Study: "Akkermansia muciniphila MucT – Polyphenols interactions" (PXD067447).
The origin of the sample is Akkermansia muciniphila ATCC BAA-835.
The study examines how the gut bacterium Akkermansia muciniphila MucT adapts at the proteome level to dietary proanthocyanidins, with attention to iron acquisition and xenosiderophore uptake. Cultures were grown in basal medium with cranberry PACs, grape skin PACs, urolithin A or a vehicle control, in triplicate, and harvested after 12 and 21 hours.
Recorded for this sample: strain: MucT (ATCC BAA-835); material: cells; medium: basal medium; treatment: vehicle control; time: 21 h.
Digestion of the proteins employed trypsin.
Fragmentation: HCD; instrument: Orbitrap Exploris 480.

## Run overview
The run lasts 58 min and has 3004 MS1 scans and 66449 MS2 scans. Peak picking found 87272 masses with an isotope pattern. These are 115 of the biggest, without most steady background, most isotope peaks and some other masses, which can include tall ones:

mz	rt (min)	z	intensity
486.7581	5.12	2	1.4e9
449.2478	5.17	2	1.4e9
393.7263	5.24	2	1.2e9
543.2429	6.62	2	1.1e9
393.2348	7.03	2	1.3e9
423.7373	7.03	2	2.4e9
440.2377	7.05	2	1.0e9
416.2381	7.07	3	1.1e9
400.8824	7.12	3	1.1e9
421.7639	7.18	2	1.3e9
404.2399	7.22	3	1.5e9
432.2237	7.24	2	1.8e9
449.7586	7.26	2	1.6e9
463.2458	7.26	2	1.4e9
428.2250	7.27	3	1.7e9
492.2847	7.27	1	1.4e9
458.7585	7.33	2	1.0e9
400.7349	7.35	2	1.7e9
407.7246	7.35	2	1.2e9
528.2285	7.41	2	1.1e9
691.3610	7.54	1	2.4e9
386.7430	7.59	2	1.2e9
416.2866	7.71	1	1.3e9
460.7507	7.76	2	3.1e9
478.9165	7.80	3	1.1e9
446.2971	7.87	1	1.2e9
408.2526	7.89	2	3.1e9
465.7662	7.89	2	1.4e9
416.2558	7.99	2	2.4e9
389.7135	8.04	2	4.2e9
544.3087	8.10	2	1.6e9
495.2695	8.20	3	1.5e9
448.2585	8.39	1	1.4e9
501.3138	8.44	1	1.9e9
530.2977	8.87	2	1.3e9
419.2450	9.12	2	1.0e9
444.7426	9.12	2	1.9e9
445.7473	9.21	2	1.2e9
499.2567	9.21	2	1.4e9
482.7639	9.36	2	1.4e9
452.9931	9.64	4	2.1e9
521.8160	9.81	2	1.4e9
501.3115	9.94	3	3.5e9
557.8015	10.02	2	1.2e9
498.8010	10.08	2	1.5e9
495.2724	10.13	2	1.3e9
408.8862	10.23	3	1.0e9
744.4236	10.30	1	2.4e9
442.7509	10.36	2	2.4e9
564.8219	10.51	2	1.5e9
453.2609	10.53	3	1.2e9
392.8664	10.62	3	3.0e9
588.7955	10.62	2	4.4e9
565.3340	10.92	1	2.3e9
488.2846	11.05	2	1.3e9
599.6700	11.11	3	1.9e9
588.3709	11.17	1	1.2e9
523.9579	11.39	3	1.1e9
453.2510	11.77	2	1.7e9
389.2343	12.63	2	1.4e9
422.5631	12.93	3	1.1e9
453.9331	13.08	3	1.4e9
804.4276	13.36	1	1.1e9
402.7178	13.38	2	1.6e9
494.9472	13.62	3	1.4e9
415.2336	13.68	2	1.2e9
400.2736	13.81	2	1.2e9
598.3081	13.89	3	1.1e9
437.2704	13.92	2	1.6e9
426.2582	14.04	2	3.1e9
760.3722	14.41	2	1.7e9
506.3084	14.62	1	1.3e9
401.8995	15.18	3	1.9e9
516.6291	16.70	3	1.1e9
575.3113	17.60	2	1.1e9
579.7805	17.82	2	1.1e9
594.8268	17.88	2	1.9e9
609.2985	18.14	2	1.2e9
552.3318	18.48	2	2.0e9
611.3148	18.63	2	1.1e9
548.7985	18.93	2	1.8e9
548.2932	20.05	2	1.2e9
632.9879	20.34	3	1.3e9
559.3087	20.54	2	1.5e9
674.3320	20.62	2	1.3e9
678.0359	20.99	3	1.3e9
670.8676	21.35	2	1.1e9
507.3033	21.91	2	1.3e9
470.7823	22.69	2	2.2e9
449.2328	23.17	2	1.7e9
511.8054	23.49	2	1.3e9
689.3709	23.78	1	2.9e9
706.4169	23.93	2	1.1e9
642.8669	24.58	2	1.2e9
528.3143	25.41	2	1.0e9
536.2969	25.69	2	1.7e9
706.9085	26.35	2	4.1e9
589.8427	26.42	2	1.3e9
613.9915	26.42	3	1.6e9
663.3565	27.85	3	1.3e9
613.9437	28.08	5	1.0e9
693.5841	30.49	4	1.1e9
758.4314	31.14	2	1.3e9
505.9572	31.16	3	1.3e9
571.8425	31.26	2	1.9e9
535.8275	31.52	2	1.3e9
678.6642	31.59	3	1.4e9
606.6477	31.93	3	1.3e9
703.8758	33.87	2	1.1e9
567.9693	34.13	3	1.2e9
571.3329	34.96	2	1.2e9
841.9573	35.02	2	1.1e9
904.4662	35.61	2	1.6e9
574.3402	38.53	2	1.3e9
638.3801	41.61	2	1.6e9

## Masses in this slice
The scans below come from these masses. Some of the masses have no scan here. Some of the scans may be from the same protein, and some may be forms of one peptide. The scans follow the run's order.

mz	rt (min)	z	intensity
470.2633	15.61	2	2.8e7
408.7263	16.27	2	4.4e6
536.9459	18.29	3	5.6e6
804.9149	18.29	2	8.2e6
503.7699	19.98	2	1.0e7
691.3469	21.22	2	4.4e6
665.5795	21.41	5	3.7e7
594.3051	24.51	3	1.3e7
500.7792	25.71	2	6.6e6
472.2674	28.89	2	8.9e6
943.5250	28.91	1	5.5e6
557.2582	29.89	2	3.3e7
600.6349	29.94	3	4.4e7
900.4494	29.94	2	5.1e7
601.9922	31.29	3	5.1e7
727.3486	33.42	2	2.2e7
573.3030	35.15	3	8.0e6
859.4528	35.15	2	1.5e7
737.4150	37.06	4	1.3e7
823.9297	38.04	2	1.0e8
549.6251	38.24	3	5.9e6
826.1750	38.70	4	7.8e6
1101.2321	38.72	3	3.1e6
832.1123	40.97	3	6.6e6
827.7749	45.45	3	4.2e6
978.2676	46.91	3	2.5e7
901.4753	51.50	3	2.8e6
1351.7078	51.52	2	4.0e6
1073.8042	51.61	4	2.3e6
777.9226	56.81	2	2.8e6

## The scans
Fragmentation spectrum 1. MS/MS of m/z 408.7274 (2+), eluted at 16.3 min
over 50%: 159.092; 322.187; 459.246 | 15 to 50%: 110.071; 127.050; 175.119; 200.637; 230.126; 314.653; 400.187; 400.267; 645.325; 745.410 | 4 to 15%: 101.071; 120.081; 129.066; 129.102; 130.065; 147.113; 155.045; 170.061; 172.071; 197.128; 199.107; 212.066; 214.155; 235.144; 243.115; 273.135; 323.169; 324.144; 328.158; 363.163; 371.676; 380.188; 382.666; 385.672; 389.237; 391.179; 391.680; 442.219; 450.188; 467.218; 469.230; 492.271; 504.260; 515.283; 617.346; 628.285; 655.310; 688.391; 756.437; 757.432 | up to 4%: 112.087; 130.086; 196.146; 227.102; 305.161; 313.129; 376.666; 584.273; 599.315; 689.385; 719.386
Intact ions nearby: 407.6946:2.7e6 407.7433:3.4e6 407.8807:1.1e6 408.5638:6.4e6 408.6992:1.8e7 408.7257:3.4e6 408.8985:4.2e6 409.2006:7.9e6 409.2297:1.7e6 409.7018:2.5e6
Ion assignments: y1 = 147.113; y3 = 389.237; y4 = 504.260; y5 = 617.346; y6 = 688.391; y7 = 745.410; b2 = 129.066; y1-H2O = 129.102; y1-NH3 = 130.086; a2 = 101.071
Proposed sequence: AGALDLEK
ID confidence: 90%

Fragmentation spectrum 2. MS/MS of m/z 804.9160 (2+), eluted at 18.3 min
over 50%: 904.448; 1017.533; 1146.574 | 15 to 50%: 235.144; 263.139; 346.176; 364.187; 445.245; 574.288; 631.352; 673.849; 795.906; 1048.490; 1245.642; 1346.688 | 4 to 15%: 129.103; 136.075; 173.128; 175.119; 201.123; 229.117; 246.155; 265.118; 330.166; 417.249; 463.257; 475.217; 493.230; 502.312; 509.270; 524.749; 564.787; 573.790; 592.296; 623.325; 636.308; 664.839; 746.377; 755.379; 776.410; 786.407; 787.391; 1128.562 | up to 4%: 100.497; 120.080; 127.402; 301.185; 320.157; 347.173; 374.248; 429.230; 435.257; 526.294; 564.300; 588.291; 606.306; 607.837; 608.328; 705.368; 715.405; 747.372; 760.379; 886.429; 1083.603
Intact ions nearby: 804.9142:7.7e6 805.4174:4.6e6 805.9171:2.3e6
Ion assignments: y1 = 175.119; y2 = 246.155; y3 = 374.248; y4 = 502.312; y5 = 631.352; y6 = 746.377; y8 = 904.448; y9 = 1017.533; y9²⁺ = 509.270; y10 = 1146.574; y10²⁺ = 573.790; y11 = 1245.642; y11²⁺ = 623.325; y12 = 1346.688; y12²⁺ = 673.849; y13²⁺ = 755.379; b2 = 263.139; b3 = 364.187; b4 = 463.257; b5 = 592.296; y8-H2O = 886.429; y10-H2O = 1128.562; y10-H2O²⁺ = 564.787; y12-H2O²⁺ = 664.839; b3-H2O = 346.176; b4-H2O = 445.245; b5-H2O = 574.288; a2 = 235.144; a4 = 435.257; a5 = 564.300; precursor-H2O²⁺ = 795.906; int. TV-CO = 173.128; int. TV = 201.123; int. VE = 229.117; int. YT = 265.118; int. TVE = 330.166; int. YTVE = 493.230; Imm-Y = 136.075
Proposed sequence: VYTVEITGDEQKAR
ID confidence: 99%

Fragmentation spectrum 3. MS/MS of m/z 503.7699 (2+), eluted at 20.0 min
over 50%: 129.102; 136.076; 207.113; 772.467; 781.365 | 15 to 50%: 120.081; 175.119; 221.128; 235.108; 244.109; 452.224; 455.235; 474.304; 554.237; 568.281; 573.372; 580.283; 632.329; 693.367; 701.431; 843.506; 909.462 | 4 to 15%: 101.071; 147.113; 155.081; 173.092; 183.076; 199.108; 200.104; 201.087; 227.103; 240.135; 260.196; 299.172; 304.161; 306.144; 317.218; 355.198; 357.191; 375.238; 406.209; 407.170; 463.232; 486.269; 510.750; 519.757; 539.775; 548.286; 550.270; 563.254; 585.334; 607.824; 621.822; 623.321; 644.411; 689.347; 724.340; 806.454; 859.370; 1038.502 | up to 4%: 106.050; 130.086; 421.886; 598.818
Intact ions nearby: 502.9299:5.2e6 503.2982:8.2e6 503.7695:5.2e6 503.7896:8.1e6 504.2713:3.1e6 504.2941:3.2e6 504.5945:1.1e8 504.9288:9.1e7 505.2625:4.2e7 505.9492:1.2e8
Ion assignments: y1 = 175.119; y3 = 452.224; y4 = 580.283; y5 = 693.367; y6 = 806.454; b2 = 201.087; y4-NH3 = 563.254; b2-H2O = 183.076; a2 = 173.092; Imm-Q = 101.071; Imm-Y = 136.076
Proposed sequence: EAILQNYR
ID confidence: 99%
Looks chimeric with: TFKPEKGGLFCER, charge 3, m/z 504.59; its peaks: y2 = 304.161; y3 = 407.170; y4 = 554.237; y6 = 724.340; y7 = 781.365; y8 = 909.462; y9 = 1038.502

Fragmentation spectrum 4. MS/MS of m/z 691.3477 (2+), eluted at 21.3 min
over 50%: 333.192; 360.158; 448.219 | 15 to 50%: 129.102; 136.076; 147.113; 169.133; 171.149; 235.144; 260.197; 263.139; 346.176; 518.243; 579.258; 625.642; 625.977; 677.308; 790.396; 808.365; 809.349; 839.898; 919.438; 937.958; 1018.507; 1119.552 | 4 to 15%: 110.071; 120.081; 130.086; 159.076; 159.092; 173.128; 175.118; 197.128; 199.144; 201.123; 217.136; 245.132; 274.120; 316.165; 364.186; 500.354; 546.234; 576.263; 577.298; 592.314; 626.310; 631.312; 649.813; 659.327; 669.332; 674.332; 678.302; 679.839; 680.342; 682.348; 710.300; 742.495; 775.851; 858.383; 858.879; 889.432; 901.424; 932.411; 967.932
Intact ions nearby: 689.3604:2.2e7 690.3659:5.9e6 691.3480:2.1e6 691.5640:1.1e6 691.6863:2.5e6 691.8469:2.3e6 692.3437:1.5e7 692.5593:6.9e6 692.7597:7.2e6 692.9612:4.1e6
Relative to scan 2, this peptide measures about 227.14 Da lighter. Shared peaks include that scan's b2 and b3. Moved by the same mass: that scan's y3 to 147.113 (y1 here), y8 to 677.308 (y6 here), y9 to 790.396 (y7 here), y10 to 919.438 (y8 here), y11 to 1018.507 (y9 here).
Ion assignments: y1 = 147.113; y5 = 576.263; y6 = 677.308; y7 = 790.396; y8 = 919.438; y9 = 1018.507; y10 = 1119.552; b2 = 263.139; b3 = 364.186; y1-H2O = 129.102; y1-NH3 = 130.086; y8-H2O = 901.424; b2-H2O = 245.132; b3-H2O = 346.176; a2 = 235.144; Imm-Y = 136.076
Proposed sequence: VYTVEITGDEQK
ID confidence: 99%

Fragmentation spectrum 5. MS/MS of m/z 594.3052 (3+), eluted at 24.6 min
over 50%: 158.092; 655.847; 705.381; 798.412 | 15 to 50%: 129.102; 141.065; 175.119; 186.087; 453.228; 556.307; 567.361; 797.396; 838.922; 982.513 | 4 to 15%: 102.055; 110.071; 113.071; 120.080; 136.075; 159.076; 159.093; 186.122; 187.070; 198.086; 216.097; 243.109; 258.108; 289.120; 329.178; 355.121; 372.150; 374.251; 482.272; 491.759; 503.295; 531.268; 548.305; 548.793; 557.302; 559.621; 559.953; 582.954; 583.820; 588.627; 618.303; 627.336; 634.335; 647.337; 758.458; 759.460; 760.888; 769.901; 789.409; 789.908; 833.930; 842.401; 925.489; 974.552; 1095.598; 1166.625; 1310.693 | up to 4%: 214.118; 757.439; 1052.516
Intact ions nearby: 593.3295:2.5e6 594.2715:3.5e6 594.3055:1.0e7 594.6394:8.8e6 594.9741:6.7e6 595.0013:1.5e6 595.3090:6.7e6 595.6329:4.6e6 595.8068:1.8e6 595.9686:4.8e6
Ion assignments: y1 = 175.119; y3 = 374.251; y4 = 503.295; y5 = 634.335; y6 = 797.396; y7 = 925.489; y8 = 982.513; y8²⁺ = 491.759; y9 = 1095.598; y9²⁺ = 548.305; y10 = 1166.625; y10²⁺ = 583.820; y11²⁺ = 627.336; y12 = 1310.693; y12²⁺ = 655.847; y13²⁺ = 705.381; y14²⁺ = 769.901; y15²⁺ = 798.412; y16²⁺ = 833.930; b2 = 186.087; b3 = 243.109; b4 = 372.150; y12-NH3²⁺ = 647.337; y15-H2O²⁺ = 789.409; b4-NH3 = 355.121; a2 = 158.092; precursor-NH3³⁺ = 588.627; int. SA-H2O = 141.065; int. SA = 159.076; int. GK = 186.122; int. GE = 187.070; int. GSA-H2O = 198.086; int. GSA = 216.097; int. AGE = 258.108; Imm-E = 102.055; Imm-Y = 136.075; y15-H2O²⁺ iso1 = 789.908
Proposed sequence: NAGEVGSALGKYMEAKR
ID confidence: 99%

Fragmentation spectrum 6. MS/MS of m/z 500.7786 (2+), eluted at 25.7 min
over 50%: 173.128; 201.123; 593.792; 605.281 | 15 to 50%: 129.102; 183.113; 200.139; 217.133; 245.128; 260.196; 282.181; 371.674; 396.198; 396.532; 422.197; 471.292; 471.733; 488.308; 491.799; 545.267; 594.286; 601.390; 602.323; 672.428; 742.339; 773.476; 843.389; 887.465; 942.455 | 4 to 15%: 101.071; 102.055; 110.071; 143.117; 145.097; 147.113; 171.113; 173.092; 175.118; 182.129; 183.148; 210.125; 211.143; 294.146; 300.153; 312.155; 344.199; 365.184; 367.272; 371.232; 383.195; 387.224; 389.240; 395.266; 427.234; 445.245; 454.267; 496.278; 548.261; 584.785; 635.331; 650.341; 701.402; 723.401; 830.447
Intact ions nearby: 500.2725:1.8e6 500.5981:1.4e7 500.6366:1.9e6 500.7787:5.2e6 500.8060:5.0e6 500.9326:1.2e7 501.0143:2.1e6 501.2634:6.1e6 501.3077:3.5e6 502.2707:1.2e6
Ion assignments: nothing assigned
Proposed sequence: no confident match
Some peaks fit a peptide that may have been co-isolated: TVIPFVTHGGGGMAR, charge 3, m/z 500.60; its peaks: y1 = 175.118; b2 = 201.123; y6 = 548.261; y7 = 605.281; y8 = 742.339; y9 = 843.389; y10 = 942.455

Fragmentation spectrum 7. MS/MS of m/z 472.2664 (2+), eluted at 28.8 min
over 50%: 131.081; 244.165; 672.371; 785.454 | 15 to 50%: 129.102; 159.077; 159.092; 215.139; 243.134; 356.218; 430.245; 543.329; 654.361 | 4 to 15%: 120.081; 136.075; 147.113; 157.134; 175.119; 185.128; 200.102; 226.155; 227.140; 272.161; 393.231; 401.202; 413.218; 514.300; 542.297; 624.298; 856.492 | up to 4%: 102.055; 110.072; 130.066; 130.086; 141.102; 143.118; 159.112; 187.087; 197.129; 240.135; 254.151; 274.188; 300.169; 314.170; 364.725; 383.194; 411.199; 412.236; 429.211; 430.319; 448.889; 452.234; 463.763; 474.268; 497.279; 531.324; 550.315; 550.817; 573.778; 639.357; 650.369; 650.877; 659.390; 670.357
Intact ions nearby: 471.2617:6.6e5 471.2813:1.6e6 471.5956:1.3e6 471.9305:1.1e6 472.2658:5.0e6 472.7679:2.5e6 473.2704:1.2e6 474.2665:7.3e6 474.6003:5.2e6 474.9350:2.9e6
Ion assignments: y1 = 147.113; y2 = 244.165; y3 = 430.245; y4 = 543.329; y5 = 672.371; y6 = 785.454; y6²⁺ = 393.231; y7 = 856.492; b2 = 159.077; b3 = 272.161; b4 = 401.202; y1-H2O = 129.102; y1-NH3 = 130.086; y2-H2O = 226.155; y2-NH3 = 227.140; y3-H2O = 412.236; y3-NH3 = 413.218; y5-H2O = 654.361; b3-H2O = 254.151; b4-H2O = 383.194; a2 = 131.081; int. AI-CO = 157.134; int. AI = 185.128; int. IE-CO = 215.139; int. IE = 243.134; int. IW = 300.169; int. AIE = 314.170; int. IEI = 356.218; int. EIW-H2O = 411.199; int. EIW = 429.211; int. IEIW = 542.297; Imm-E = 102.055; Imm-W = 159.092
Proposed sequence: SAIEIWPK
ID confidence: 99%

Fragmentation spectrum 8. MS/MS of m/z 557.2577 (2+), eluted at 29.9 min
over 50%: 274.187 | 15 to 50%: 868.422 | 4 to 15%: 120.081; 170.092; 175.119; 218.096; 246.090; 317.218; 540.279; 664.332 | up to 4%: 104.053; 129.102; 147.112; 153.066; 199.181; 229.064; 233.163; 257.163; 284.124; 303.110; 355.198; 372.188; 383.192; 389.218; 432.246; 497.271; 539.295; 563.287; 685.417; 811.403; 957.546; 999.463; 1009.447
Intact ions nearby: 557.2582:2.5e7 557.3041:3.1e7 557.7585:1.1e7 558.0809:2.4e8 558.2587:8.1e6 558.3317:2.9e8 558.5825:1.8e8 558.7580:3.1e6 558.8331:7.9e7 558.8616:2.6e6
Ion assignments: y1 = 147.112; y3 = 317.218; y4 = 432.246; y5 = 563.287; y6 = 664.332; y7 = 811.403; y8 = 868.422; y9 = 999.463; b2 = 246.090; b3 = 303.110; y1-H2O = 129.102; b2-NH3 = 229.064; a2 = 218.096; Imm-M = 104.053; Imm-F = 120.081
Proposed sequence: NMGFTMDGLK
ID confidence: 99%

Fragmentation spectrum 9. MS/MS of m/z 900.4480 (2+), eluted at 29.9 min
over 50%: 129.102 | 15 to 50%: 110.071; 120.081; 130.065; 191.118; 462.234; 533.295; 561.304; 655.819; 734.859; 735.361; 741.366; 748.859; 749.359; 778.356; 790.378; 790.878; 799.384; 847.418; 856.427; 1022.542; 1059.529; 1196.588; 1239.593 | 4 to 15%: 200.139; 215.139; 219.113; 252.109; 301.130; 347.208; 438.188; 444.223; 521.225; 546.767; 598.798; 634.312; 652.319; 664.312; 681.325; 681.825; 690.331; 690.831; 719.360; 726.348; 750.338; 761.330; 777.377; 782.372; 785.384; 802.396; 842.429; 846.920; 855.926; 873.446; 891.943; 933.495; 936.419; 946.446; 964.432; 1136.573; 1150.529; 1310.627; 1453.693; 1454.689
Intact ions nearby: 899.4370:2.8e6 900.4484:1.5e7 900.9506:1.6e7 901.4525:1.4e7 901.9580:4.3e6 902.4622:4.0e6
Ion assignments: y6 = 741.366; y9 = 1022.542; y11 = 1239.593; y13 = 1453.693; b2 = 219.113; b3 = 347.208; b4 = 462.234; b5 = 561.304; b6 = 664.312; b7 = 778.356; b9 = 946.446; b10 = 1059.529; b11 = 1196.588; b11²⁺ = 598.798; b12 = 1310.627; b12²⁺ = 655.819; b13²⁺ = 748.859; b14²⁺ = 799.384; b15²⁺ = 855.926; b4-H2O = 444.223; b7-NH3 = 761.330; b14-H2O²⁺ = 790.378; b15-H2O²⁺ = 846.920; b15-NH3²⁺ = 847.418; a2 = 191.118; precursor-NH3²⁺ = 891.943; int. AK = 200.139; int. TI = 215.139; int. HN = 252.109; int. NW = 301.130; int. HNW = 438.188; int. PAIHNW = 719.360; Imm-H = 110.071; Imm-F = 120.081; b13²⁺ iso1 = 749.359; b14-H2O²⁺ iso1 = 790.878; b15²⁺ iso1 = 856.427; y13 iso1 = 1454.689
Proposed sequence: FAKDVCNPAIHNWTIA
ID confidence: 99%

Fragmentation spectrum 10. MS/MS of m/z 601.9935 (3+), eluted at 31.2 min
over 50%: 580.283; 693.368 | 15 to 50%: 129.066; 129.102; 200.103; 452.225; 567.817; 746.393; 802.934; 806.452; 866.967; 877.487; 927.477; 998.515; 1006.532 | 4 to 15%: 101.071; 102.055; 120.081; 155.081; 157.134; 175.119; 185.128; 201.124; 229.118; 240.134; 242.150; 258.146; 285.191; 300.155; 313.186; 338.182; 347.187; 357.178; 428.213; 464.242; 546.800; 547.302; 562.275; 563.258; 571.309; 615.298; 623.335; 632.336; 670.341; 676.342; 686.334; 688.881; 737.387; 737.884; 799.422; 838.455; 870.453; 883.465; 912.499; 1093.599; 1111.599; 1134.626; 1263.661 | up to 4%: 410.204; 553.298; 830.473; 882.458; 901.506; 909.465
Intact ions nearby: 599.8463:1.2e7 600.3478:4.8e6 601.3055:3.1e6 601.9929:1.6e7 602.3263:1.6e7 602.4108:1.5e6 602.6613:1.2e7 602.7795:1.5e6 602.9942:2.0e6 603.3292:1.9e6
Relative to scan 3, the neutral mass is about 797.43 Da heavier. Shared peaks include scan 3's y1, y3, y4, y5 and y6. Moved by the same mass: scan 3's b2 to 998.515 (b10 here).
Ion assignments: y1 = 175.119; y2 = 338.182; y3 = 452.225; y4 = 580.283; y5 = 693.368; y5²⁺ = 347.187; y6 = 806.452; y7 = 877.487; y8 = 1006.532; y9 = 1134.626; y9²⁺ = 567.817; y10 = 1263.661; y10²⁺ = 632.336; y11²⁺ = 688.881; y12²⁺ = 746.393; y13²⁺ = 802.934; y14²⁺ = 838.455; y15²⁺ = 866.967; b2 = 129.066; b3 = 200.103; b4 = 313.186; b5 = 428.213; b7 = 670.341; b9 = 927.477; b9²⁺ = 464.242; b10 = 998.515; b11 = 1111.599; y4-H2O = 562.275; y4-NH3 = 563.258; y5-NH3 = 676.342; y10-H2O²⁺ = 623.335; y12-H2O²⁺ = 737.387; y12-NH3²⁺ = 737.884; b5-H2O = 410.204; b9-H2O = 909.465; b11-H2O²⁺ = 547.302; a2 = 101.071; a4 = 285.191; int. AL-CO = 157.134; int. AL = 185.128; int. LD-CO = 201.124; int. LD = 229.118; int. EK-H2O = 240.134; int. LQ = 242.150; int. EK = 258.146; int. ALD = 300.155; int. GALD = 357.178; Imm-E = 102.055
Proposed sequence: AGALDLEKEAILQNYR
ID confidence: 99%

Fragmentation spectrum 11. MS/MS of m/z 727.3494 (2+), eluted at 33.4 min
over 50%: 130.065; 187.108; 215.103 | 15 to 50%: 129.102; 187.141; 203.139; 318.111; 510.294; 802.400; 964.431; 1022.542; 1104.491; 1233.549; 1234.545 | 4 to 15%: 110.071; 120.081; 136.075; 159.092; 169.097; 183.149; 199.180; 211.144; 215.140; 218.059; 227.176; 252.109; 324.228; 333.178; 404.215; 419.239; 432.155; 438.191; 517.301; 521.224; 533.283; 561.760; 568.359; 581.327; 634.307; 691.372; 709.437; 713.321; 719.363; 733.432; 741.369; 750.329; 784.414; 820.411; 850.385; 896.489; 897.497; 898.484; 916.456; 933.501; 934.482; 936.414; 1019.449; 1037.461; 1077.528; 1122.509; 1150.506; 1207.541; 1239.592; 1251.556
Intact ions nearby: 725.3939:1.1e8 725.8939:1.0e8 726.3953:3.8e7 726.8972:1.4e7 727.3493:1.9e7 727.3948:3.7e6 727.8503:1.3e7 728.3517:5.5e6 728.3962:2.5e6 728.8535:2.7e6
Compared with scan 9, this peptide measures about 346.20 Da lighter. Shared peaks include scan 9's y6, y9 and y11. Moved by the same mass: scan 9's b5 to 215.103 (b2 here), b6 to 318.111 (b3 here), b7 to 432.155 (b4 here), b10 to 713.321 (b7 here), b11 to 850.385 (b8 here).
Ion assignments: y2 = 203.139; y6 = 741.369; y9 = 1022.542; y11 = 1239.592; b2 = 215.103; b3 = 318.111; b4 = 432.155; b7 = 713.321; b8 = 850.385; b9 = 964.431; b10 = 1150.506; b11 = 1251.556; b11-H2O = 1233.549; a2 = 187.108; a10 = 1122.509; int. PA = 169.097; int. TI = 215.140; int. CN = 218.059; int. HN = 252.109; int. PAIH = 419.239; int. HNW = 438.191; int. PAIHN = 533.283; int. PAIHNW = 719.363; Imm-H = 110.071; Imm-W = 159.092; b11-H2O iso1 = 1234.545
Proposed sequence: DVCNPAIHNWTIA
ID confidence: 99%

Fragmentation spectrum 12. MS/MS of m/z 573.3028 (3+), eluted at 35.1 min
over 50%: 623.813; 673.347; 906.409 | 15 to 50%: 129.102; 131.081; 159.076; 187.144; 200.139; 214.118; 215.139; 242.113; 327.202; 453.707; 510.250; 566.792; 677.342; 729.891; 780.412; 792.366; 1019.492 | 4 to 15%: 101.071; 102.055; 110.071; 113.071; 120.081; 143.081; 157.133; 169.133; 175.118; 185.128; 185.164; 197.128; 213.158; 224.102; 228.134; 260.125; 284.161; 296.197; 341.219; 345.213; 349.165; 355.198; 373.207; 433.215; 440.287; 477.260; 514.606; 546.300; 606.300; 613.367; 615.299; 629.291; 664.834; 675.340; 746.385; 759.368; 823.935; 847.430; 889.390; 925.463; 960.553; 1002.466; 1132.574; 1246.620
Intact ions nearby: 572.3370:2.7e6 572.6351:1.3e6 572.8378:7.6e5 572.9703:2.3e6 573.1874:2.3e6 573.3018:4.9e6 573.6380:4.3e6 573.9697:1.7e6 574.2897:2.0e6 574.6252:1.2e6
Ion assignments: y1 = 175.118; y2 = 349.165; y3 = 477.260; y4 = 606.300; y5 = 677.342; y6 = 792.366; y7 = 906.409; y7²⁺ = 453.707; y8 = 1019.492; y8²⁺ = 510.250; y9 = 1132.574; y9²⁺ = 566.792; y10 = 1246.620; y10²⁺ = 623.813; y11²⁺ = 673.347; y12²⁺ = 729.891; y13²⁺ = 780.412; y14²⁺ = 823.935; b2 = 159.076; b3 = 260.125; b4 = 373.207; y7-NH3 = 889.390; y8-NH3 = 1002.466; y10-NH3²⁺ = 615.299; y11-NH3²⁺ = 664.834; b3-H2O = 242.113; b4-H2O = 355.198; a2 = 131.081; a4 = 345.213; int. LV-CO = 185.164; int. TL-CO = 187.144; int. TL-H2O = 197.128; int. NL-CO = 200.139; int. LV = 213.158; int. VN = 214.118; int. TL = 215.139; int. NL = 228.134; int. LVN = 327.202; int. NLL = 341.219; int. LVNL = 440.287; Imm-E = 102.055
Proposed sequence: ASTLVNLLNDAEKC[Propionamide]R
ID confidence: 90%

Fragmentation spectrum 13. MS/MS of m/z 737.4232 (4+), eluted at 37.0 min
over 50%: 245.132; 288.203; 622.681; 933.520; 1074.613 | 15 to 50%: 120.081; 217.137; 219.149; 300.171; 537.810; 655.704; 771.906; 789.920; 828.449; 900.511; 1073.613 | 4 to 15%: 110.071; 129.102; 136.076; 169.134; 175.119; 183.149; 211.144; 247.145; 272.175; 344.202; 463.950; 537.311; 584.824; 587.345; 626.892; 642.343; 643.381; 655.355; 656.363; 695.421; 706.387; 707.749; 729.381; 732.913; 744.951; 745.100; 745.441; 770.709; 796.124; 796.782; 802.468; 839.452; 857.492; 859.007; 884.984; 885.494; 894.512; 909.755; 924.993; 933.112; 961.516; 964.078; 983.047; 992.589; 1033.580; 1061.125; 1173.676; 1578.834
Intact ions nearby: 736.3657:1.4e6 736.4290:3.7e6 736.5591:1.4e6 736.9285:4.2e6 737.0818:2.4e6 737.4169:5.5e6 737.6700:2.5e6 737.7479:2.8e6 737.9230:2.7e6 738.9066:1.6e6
Ion assignments: nothing assigned
Proposed sequence: no peptide assigned

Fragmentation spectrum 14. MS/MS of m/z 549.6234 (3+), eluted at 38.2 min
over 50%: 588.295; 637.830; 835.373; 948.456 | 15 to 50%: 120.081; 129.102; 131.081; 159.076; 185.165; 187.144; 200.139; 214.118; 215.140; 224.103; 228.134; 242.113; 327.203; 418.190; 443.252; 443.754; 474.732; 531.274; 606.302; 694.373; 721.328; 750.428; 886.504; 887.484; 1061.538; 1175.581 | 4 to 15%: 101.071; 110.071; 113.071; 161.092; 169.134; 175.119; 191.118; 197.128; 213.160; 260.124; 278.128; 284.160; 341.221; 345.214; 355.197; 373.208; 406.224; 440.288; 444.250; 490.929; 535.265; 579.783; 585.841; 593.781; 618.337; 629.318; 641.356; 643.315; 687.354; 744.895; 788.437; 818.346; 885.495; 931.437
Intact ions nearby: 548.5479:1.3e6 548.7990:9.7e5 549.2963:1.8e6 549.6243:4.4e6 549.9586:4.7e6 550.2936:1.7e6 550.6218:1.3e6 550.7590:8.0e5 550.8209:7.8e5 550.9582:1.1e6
Relative to scan 12, this peptide measures about 71.04 Da lighter. Recurring here: that scan's b2, b3, b4 and y1. Moved by the same mass: scan 12's y2 to 278.128, y3 to 406.224, y4 to 535.265, y5 to 606.302, y6 to 721.328.
Ion assignments: y1 = 175.119; y2 = 278.128; y3 = 406.224; y4 = 535.265; y5 = 606.302; y6 = 721.328; y7 = 835.373; y7²⁺ = 418.190; y8 = 948.456; y8²⁺ = 474.732; y9 = 1061.538; y9²⁺ = 531.274; y10 = 1175.581; y10²⁺ = 588.295; y11²⁺ = 637.830; y12²⁺ = 694.373; y13²⁺ = 744.895; b2 = 159.076; b3 = 260.124; b4 = 373.208; y7-NH3 = 818.346; y8-NH3 = 931.437; y10-NH3²⁺ = 579.783; y11-NH3²⁺ = 629.318; b3-H2O = 242.113; b4-H2O = 355.197; a2 = 131.081; a4 = 345.214; int. LV-CO = 185.165; int. TL-CO = 187.144; int. TL-H2O = 197.128; int. NL-CO = 200.139; int. LV = 213.160; int. VN = 214.118; int. TL = 215.140; int. NL = 228.134; int. LVN = 327.203; int. NLL = 341.221; int. LVNL = 440.288
Proposed sequence: ASTLVNLLNDAEKCR
ID confidence: 99%

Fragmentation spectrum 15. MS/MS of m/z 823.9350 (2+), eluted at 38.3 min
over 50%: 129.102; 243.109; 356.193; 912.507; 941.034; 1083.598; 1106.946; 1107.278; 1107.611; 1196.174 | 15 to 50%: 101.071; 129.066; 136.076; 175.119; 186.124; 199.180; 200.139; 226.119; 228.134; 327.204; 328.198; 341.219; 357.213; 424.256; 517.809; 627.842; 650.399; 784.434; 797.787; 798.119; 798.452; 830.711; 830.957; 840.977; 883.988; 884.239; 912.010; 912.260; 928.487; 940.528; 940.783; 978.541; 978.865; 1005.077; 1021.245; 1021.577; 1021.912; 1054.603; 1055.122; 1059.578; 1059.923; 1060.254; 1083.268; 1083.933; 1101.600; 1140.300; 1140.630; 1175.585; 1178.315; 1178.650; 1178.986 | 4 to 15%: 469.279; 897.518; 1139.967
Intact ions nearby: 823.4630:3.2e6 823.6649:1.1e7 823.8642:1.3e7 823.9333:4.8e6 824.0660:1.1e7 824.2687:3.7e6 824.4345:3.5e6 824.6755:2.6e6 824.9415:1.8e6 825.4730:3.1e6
Ion assignments: y1 = 175.119; y10 = 1175.585
Proposed sequence: ASTLVNLLNDAEKCR
ID confidence: 60%
Competing matches: other (confidence 40%)

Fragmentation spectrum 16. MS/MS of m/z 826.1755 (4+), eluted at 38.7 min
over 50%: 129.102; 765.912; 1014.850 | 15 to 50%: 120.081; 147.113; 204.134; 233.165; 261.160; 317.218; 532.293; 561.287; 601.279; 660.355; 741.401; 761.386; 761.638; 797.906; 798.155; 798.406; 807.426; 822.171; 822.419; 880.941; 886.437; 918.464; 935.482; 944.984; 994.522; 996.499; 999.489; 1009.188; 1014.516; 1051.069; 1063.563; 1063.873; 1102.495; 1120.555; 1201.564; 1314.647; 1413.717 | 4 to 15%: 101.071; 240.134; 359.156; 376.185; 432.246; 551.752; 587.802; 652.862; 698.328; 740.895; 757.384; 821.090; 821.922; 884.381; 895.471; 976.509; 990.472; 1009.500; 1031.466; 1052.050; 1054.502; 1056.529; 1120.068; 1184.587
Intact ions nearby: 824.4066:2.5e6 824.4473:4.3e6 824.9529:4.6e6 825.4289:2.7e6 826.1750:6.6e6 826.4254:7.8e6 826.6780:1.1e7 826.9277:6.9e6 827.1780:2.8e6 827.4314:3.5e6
Ion assignments: y1 = 147.113; y2 = 204.134; y3 = 317.218; y4 = 432.246; y5 = 561.287; y6 = 660.355; y7 = 807.426; y8 = 935.482; y9²⁺ = 532.293; y11²⁺ = 652.862; y13²⁺ = 765.912; y15²⁺ = 880.941; y16²⁺ = 944.984; y17²⁺ = 994.522; y18²⁺ = 1051.069; y23³⁺ = 895.471; y26³⁺ = 1014.516; y27⁴⁺ = 797.906; b2 = 261.160; b3 = 376.185; b7 = 884.381; b8 = 1031.466; b9 = 1102.495; b9²⁺ = 551.752; b10 = 1201.564; b10²⁺ = 601.279; b11 = 1314.647; b12 = 1413.717; b15²⁺ = 886.437; b17²⁺ = 999.489; y1-H2O = 129.102; y8-NH3 = 918.464; b17-H2O²⁺ = 990.472; a2 = 233.165; precursor-NH3⁴⁺ = 821.922; int. KDD = 359.156; Imm-Q = 101.071; Imm-F = 120.081; y27⁴⁺ iso1 = 798.155; y27⁴⁺ iso2 = 798.406; precursor-NH3⁴⁺ iso1 = 822.171; precursor-NH3⁴⁺ iso2 = 822.419; y26³⁺ iso1 = 1014.850
Proposed sequence: IFDNQHEFAVLVKDDPELQKQFVEDLGK
ID confidence: 99%

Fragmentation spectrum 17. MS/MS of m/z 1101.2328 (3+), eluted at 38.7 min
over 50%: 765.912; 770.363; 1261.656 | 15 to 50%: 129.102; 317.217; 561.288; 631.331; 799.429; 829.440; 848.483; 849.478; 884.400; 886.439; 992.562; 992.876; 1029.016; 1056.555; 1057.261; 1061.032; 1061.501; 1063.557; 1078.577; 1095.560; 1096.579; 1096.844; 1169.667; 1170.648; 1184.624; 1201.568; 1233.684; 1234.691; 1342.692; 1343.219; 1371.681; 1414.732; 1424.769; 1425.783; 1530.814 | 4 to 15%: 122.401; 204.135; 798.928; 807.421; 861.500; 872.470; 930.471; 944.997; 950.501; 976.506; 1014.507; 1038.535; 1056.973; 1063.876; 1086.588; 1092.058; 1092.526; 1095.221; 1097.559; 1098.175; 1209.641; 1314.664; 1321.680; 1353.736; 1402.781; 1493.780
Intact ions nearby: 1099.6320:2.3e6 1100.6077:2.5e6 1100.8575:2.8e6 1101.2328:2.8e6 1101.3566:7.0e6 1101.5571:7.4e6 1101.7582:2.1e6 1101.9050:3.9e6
The same neutral mass as scan 16, in a different charge state and at about the same time. Shared peaks include scan 16's b15²⁺, y2, y3, y5, y7, y13²⁺, y16²⁺ and y26³⁺.
Ion assignments: y2 = 204.135; y3 = 317.217; y5 = 561.288; y7 = 807.421; y9 = 1063.557; y13 = 1530.814; y13²⁺ = 765.912; y16²⁺ = 944.997; y21²⁺ = 1209.641; y23²⁺ = 1342.692; y26³⁺ = 1014.507; b7 = 884.400; b10 = 1201.568; b11 = 1314.664; b15²⁺ = 886.439; b22²⁺ = 1321.680; y1-H2O = 129.102; precursor-H2O³⁺ = 1095.221; precursor-NH3³⁺ = 1095.560
Proposed sequence: IFDNQHEFAVLVKDDPELQKQFVEDLGK
ID confidence: 90%

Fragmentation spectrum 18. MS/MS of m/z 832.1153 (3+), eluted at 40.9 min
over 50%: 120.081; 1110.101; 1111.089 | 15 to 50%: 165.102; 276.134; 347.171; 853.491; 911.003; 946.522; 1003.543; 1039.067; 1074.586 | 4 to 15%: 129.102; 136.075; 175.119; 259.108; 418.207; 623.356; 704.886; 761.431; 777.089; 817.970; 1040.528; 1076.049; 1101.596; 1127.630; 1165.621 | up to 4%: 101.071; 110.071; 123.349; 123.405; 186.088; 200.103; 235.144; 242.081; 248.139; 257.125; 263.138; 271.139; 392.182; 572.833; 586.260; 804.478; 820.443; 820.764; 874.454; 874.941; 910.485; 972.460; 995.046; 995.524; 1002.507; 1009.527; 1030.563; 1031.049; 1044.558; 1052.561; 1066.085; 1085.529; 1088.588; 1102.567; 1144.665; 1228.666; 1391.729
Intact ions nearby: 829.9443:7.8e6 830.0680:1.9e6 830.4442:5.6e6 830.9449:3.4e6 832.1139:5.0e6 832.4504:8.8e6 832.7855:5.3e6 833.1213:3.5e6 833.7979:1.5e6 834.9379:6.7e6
Ion assignments: y1 = 175.119; y10 = 1144.665; y10²⁺ = 572.833; y11²⁺ = 623.356; y12²⁺ = 704.886; y13²⁺ = 761.431; y14²⁺ = 817.970; y15²⁺ = 853.491; y16²⁺ = 911.003; y17²⁺ = 946.522; y18²⁺ = 1003.543; y19²⁺ = 1039.067; y20²⁺ = 1074.586; y21²⁺ = 1110.101; b2 = 276.134; b3 = 347.171; b4 = 418.207; y10-NH3 = 1127.630; y22-NH3²⁺ = 1165.621; b2-NH3 = 259.108; b6-NH3 = 586.260; a2 = 248.139; int. AN = 186.088; int. QA = 200.103; int. AAN = 257.125; int. QAA = 271.139; Imm-Q = 101.071; Imm-F = 120.081; Imm-Y = 136.075
Proposed sequence: FQAAANADALLYTPLNAGLTFRR
ID confidence: 99%

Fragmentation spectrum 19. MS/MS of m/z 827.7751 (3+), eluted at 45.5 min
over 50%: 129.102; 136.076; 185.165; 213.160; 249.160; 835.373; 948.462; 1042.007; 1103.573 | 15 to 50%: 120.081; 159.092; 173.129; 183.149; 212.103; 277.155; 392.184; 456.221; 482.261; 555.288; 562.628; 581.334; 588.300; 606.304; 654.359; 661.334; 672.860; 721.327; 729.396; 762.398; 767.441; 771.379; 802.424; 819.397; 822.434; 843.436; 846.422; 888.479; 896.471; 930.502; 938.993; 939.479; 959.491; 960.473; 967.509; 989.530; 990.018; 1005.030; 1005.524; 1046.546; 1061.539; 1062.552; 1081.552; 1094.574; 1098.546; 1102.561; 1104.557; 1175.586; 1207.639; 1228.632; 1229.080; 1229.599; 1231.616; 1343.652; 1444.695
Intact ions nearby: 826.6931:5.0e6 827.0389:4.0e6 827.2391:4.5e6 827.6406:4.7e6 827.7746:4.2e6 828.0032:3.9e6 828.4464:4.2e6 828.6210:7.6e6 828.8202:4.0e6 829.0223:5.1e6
Relative to scan 14, this peptide measures about 834.46 Da heavier. Shared peaks include that scan's y6, y7, y8, y9, y10 and y10²⁺. Moved by the same mass: that scan's b3 to 1094.574 (b10 here), b4 to 1207.639 (b11 here).
Ion assignments: y6 = 721.327; y7 = 835.373; y8 = 948.462; y9 = 1061.539; y10 = 1175.586; y10²⁺ = 588.300; b2 = 277.155; b3 = 392.184; b5 = 606.304; b10 = 1094.574; b11 = 1207.639; b14²⁺ = 767.441; b8-H2O = 888.479; a2 = 249.160; Imm-Y = 136.076
Proposed sequence: YLDLTTKASTLVNLLNDAEKCR
ID confidence: 90%

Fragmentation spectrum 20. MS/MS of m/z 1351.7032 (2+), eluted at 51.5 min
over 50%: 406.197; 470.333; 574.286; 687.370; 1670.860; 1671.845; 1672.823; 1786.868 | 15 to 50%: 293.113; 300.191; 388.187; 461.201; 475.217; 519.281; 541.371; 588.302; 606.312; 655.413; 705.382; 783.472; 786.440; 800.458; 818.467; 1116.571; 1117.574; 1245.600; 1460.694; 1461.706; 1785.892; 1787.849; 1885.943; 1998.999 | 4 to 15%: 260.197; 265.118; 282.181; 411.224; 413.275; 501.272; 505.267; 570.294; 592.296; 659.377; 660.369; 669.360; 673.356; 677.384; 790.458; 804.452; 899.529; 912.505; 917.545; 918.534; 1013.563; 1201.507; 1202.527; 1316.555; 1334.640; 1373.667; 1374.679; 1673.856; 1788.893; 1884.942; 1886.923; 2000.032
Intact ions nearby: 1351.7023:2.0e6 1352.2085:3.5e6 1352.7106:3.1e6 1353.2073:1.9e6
Ion assignments: y2 = 260.197; y4 = 470.333; y5 = 541.371; y6 = 655.413; y7 = 783.472; y9 = 1013.563; y10 = 1116.571; y12 = 1373.667; y13 = 1460.694; y17 = 1884.942; b2 = 293.113; b3 = 406.197; b4 = 519.281; b5 = 606.312; b6 = 705.382; b7 = 818.467; b3-H2O = 388.187; b4-H2O = 501.272; b5-H2O = 588.302; b6-H2O = 687.370; b7-H2O = 800.458; b8-H2O = 899.529; b15-NH3 = 1672.823; a2 = 265.118; a6 = 677.384; int. API = 282.181; int. LSV = 300.191; int. LLSV = 413.275; y10 iso1 = 1117.574; y12 iso1 = 1374.679; y13 iso1 = 1461.706
Proposed sequence: EYLLSVLVDPISQECTEQNAPILK
ID confidence: 99%

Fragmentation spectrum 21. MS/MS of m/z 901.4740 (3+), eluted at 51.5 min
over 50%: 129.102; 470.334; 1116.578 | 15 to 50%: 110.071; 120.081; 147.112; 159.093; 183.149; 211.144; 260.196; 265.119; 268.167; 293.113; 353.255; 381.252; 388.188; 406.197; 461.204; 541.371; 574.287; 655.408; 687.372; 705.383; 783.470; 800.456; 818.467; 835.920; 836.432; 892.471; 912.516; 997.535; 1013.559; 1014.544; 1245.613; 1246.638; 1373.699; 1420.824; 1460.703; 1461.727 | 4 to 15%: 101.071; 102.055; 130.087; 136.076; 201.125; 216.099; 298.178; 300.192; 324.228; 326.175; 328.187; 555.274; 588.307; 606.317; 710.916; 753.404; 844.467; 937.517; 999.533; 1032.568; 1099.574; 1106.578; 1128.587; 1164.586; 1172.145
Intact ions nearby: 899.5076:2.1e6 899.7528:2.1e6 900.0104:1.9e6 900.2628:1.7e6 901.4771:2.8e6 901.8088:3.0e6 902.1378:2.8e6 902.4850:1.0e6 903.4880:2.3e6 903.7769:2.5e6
Same neutral mass as scan 20, at another charge and at about the same time. Shared peaks include that scan's y2, y4, y5, y6, y7, y9, y10 and y13.
Ion assignments: y1 = 147.112; y2 = 260.196; y4 = 470.334; y5 = 541.371; y6 = 655.408; y7 = 783.470; y8 = 912.516; y9 = 1013.559; y10 = 1116.578; y11 = 1245.613; y12 = 1373.699; y13 = 1460.703; y15²⁺ = 835.920; y18²⁺ = 999.533; b2 = 293.113; b3 = 406.197; b5 = 606.317; b6 = 705.383; b7 = 818.467; b9 = 1032.568; y1-H2O = 129.102; y1-NH3 = 130.087; b3-H2O = 388.188; b5-H2O = 588.307; b6-H2O = 687.372; b7-H2O = 800.456; b9-H2O = 1014.544; a1 = 102.055; a2 = 265.119; int. PI-CO = 183.149; int. LS = 201.125; int. PI = 211.144; int. SQ = 216.099; int. PIS = 298.178; int. LSV = 300.192; int. PIL = 324.228; int. LVD = 328.187; int. PISQE = 555.274; Imm-Q = 101.071; Imm-Y = 136.076
Proposed sequence: EYLLSVLVDPISQECTEQNAPILK
ID confidence: 99%

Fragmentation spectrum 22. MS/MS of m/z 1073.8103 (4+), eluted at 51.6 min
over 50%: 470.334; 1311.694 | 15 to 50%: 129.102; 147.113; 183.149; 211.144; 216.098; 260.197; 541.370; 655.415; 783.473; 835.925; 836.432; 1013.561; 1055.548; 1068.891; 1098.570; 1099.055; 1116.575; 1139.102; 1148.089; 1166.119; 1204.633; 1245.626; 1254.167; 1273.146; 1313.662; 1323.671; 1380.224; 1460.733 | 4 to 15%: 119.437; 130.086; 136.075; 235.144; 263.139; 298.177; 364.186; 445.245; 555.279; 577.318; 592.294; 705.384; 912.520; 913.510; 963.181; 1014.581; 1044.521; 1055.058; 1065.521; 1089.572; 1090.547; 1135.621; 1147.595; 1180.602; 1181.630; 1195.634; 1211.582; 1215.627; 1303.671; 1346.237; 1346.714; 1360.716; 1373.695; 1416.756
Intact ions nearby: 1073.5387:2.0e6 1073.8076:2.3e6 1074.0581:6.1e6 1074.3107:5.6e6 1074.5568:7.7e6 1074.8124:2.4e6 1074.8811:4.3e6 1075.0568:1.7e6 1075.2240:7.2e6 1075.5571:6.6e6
Relative to scan 21, the neutral mass is about 1589.81 Da heavier. The peaks in common include that scan's y6, y7, y8, y9, y10, y11, y12 and y15²⁺.
Ion assignments: y1 = 147.113; y2 = 260.197; y4 = 470.334; y5 = 541.370; y6 = 655.415; y7 = 783.473; y8 = 912.520; y9 = 1013.561; y10 = 1116.575; y11 = 1245.626; y12 = 1373.695; y15²⁺ = 835.925; b2 = 263.139; b3 = 364.186; b5 = 592.294; b6 = 705.384; b18²⁺ = 1055.058; b19²⁺ = 1098.570; b20²⁺ = 1148.089; b21²⁺ = 1204.633; b22²⁺ = 1254.167; b23²⁺ = 1311.694; b25²⁺ = 1416.756; y1-H2O = 129.102; y1-NH3 = 130.086; b4-H2O = 445.245; b19-H2O²⁺ = 1089.572; b20-H2O²⁺ = 1139.102; b21-H2O²⁺ = 1195.634; a2 = 235.144; int. PI-CO = 183.149; int. PI = 211.144; int. SQ = 216.098; int. PIS = 298.177; int. PISQE = 555.279; Imm-Y = 136.075; y15²⁺ iso1 = 836.432
Proposed sequence: VYTVEITGDEQKAREYLLSVLVDPISQECTEQNAPILK
ID confidence: 99%

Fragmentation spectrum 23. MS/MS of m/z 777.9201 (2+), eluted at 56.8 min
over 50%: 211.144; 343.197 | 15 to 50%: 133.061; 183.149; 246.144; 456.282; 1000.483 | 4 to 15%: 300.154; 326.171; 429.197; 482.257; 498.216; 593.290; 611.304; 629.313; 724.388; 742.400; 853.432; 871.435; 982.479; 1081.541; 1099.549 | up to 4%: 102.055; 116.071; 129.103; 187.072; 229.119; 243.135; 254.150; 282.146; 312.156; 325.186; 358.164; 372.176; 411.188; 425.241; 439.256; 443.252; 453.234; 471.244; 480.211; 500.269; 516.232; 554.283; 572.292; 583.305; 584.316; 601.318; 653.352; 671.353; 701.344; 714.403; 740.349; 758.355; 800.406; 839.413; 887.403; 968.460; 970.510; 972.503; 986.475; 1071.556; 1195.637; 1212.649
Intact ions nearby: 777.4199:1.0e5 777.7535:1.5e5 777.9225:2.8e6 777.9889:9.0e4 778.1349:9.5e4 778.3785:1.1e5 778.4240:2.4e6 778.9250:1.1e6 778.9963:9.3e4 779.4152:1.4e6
Ion assignments: y1 = 133.061; y2 = 246.144; y3 = 343.197; y4 = 456.282; b2 = 187.072; b3 = 300.154; b4 = 429.197; b5 = 516.232; b6 = 629.313; b7 = 742.400; b8 = 871.435; b9 = 1000.483; b10 = 1099.549; b11 = 1212.649; y2-NH3 = 229.119; y3-H2O = 325.186; y3-NH3 = 326.171; y4-NH3 = 439.256; b3-H2O = 282.146; b4-H2O = 411.188; b5-H2O = 498.216; b6-H2O = 611.304; b7-H2O = 724.388; b8-H2O = 853.432; b9-H2O = 982.479; b10-H2O = 1081.541; a1 = 102.055; a6 = 601.318; a7 = 714.403; a10 = 1071.556; int. LP-CO = 183.149; int. LP = 211.144; int. IE = 243.135; int. LEE = 372.176; int. IESL = 443.252; int. LEEV = 471.244
Proposed sequence: EGIESLLEEVLPLN
ID confidence: 99%

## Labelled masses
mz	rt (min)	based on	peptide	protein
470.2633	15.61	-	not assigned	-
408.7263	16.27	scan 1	AGALDLEK	Uncharacterized protein (B2UP01)
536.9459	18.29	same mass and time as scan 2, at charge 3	VYTVEITGDEQKAR	Uncharacterized protein (B2UP01)
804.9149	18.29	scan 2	VYTVEITGDEQKAR	Uncharacterized protein (B2UP01)
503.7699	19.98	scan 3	EAILQNYR	Uncharacterized protein (B2UP01)
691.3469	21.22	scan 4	VYTVEITGDEQK	Uncharacterized protein (B2UP01)
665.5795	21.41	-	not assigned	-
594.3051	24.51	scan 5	NAGEVGSALGKYMEAKR	Tetratricopeptide repeat protein (B2UQR2)
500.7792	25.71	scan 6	not assigned	-
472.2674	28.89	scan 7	SAIEIWPK	Tetratricopeptide repeat protein (B2UQR2)
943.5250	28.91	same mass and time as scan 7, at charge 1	SAIEIWPK	Tetratricopeptide repeat protein (B2UQR2)
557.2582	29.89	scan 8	NMGFTMDGLK	Uncharacterized protein (B2UP01)
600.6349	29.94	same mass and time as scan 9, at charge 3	FAKDVCNPAIHNWTIA	Uncharacterized protein (B2UP01)
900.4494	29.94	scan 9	FAKDVCNPAIHNWTIA	Uncharacterized protein (B2UP01)
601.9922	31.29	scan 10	AGALDLEKEAILQNYR	Uncharacterized protein (B2UP01)
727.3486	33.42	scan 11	DVCNPAIHNWTIA	Uncharacterized protein (B2UP01)
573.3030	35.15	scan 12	ASTLVNLLNDAEKC[Propionamide]R	Tetratricopeptide repeat protein (B2UQR2)
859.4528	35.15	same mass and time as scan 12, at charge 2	ASTLVNLLNDAEKC[Propionamide]R	Tetratricopeptide repeat protein (B2UQR2)
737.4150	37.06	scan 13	not assigned	-
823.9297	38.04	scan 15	ASTLVNLLNDAEKCR (uncertain)	Tetratricopeptide repeat protein (B2UQR2), if the peptide is right
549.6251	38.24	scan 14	ASTLVNLLNDAEKCR	Tetratricopeptide repeat protein (B2UQR2)
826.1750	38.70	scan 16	IFDNQHEFAVLVKDDPELQKQFVEDLGK	Tetratricopeptide repeat protein (B2UQR2)
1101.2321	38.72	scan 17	IFDNQHEFAVLVKDDPELQKQFVEDLGK	Tetratricopeptide repeat protein (B2UQR2)
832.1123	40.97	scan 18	FQAAANADALLYTPLNAGLTFRR	Uncharacterized protein (B2UP01)
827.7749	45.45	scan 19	YLDLTTKASTLVNLLNDAEKCR	Tetratricopeptide repeat protein (B2UQR2)
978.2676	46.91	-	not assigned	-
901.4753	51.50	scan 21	EYLLSVLVDPISQECTEQNAPILK	Uncharacterized protein (B2UP01)
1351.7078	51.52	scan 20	EYLLSVLVDPISQECTEQNAPILK	Uncharacterized protein (B2UP01)
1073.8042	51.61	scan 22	VYTVEITGDEQKAREYLLSVLVDPISQECTEQNAPILK	Uncharacterized protein (B2UP01)
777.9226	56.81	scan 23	EGIESLLEEVLPLN	Tetratricopeptide repeat protein (B2UQR2)

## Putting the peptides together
- Scans 1, 2, 3, 4, 8, 9, 10, 11, 18, 20, 21 and 22: 11 peptides of Uncharacterized protein (Amuc_0533, B2UP01). These scans cover residues 30-52, 55-92, 104-119, 123-132 and 152-167 of its 167 residues.
- Scans 5, 7, 12, 14, 16, 17, 19 and 23: 6 peptides of Tetratricopeptide repeat protein (Amuc_0965, B2UQR2). These scans cover residues 445-452, 488-515, 563-601 and 611-624 of its 624 residues. Scan 15 may belong here too.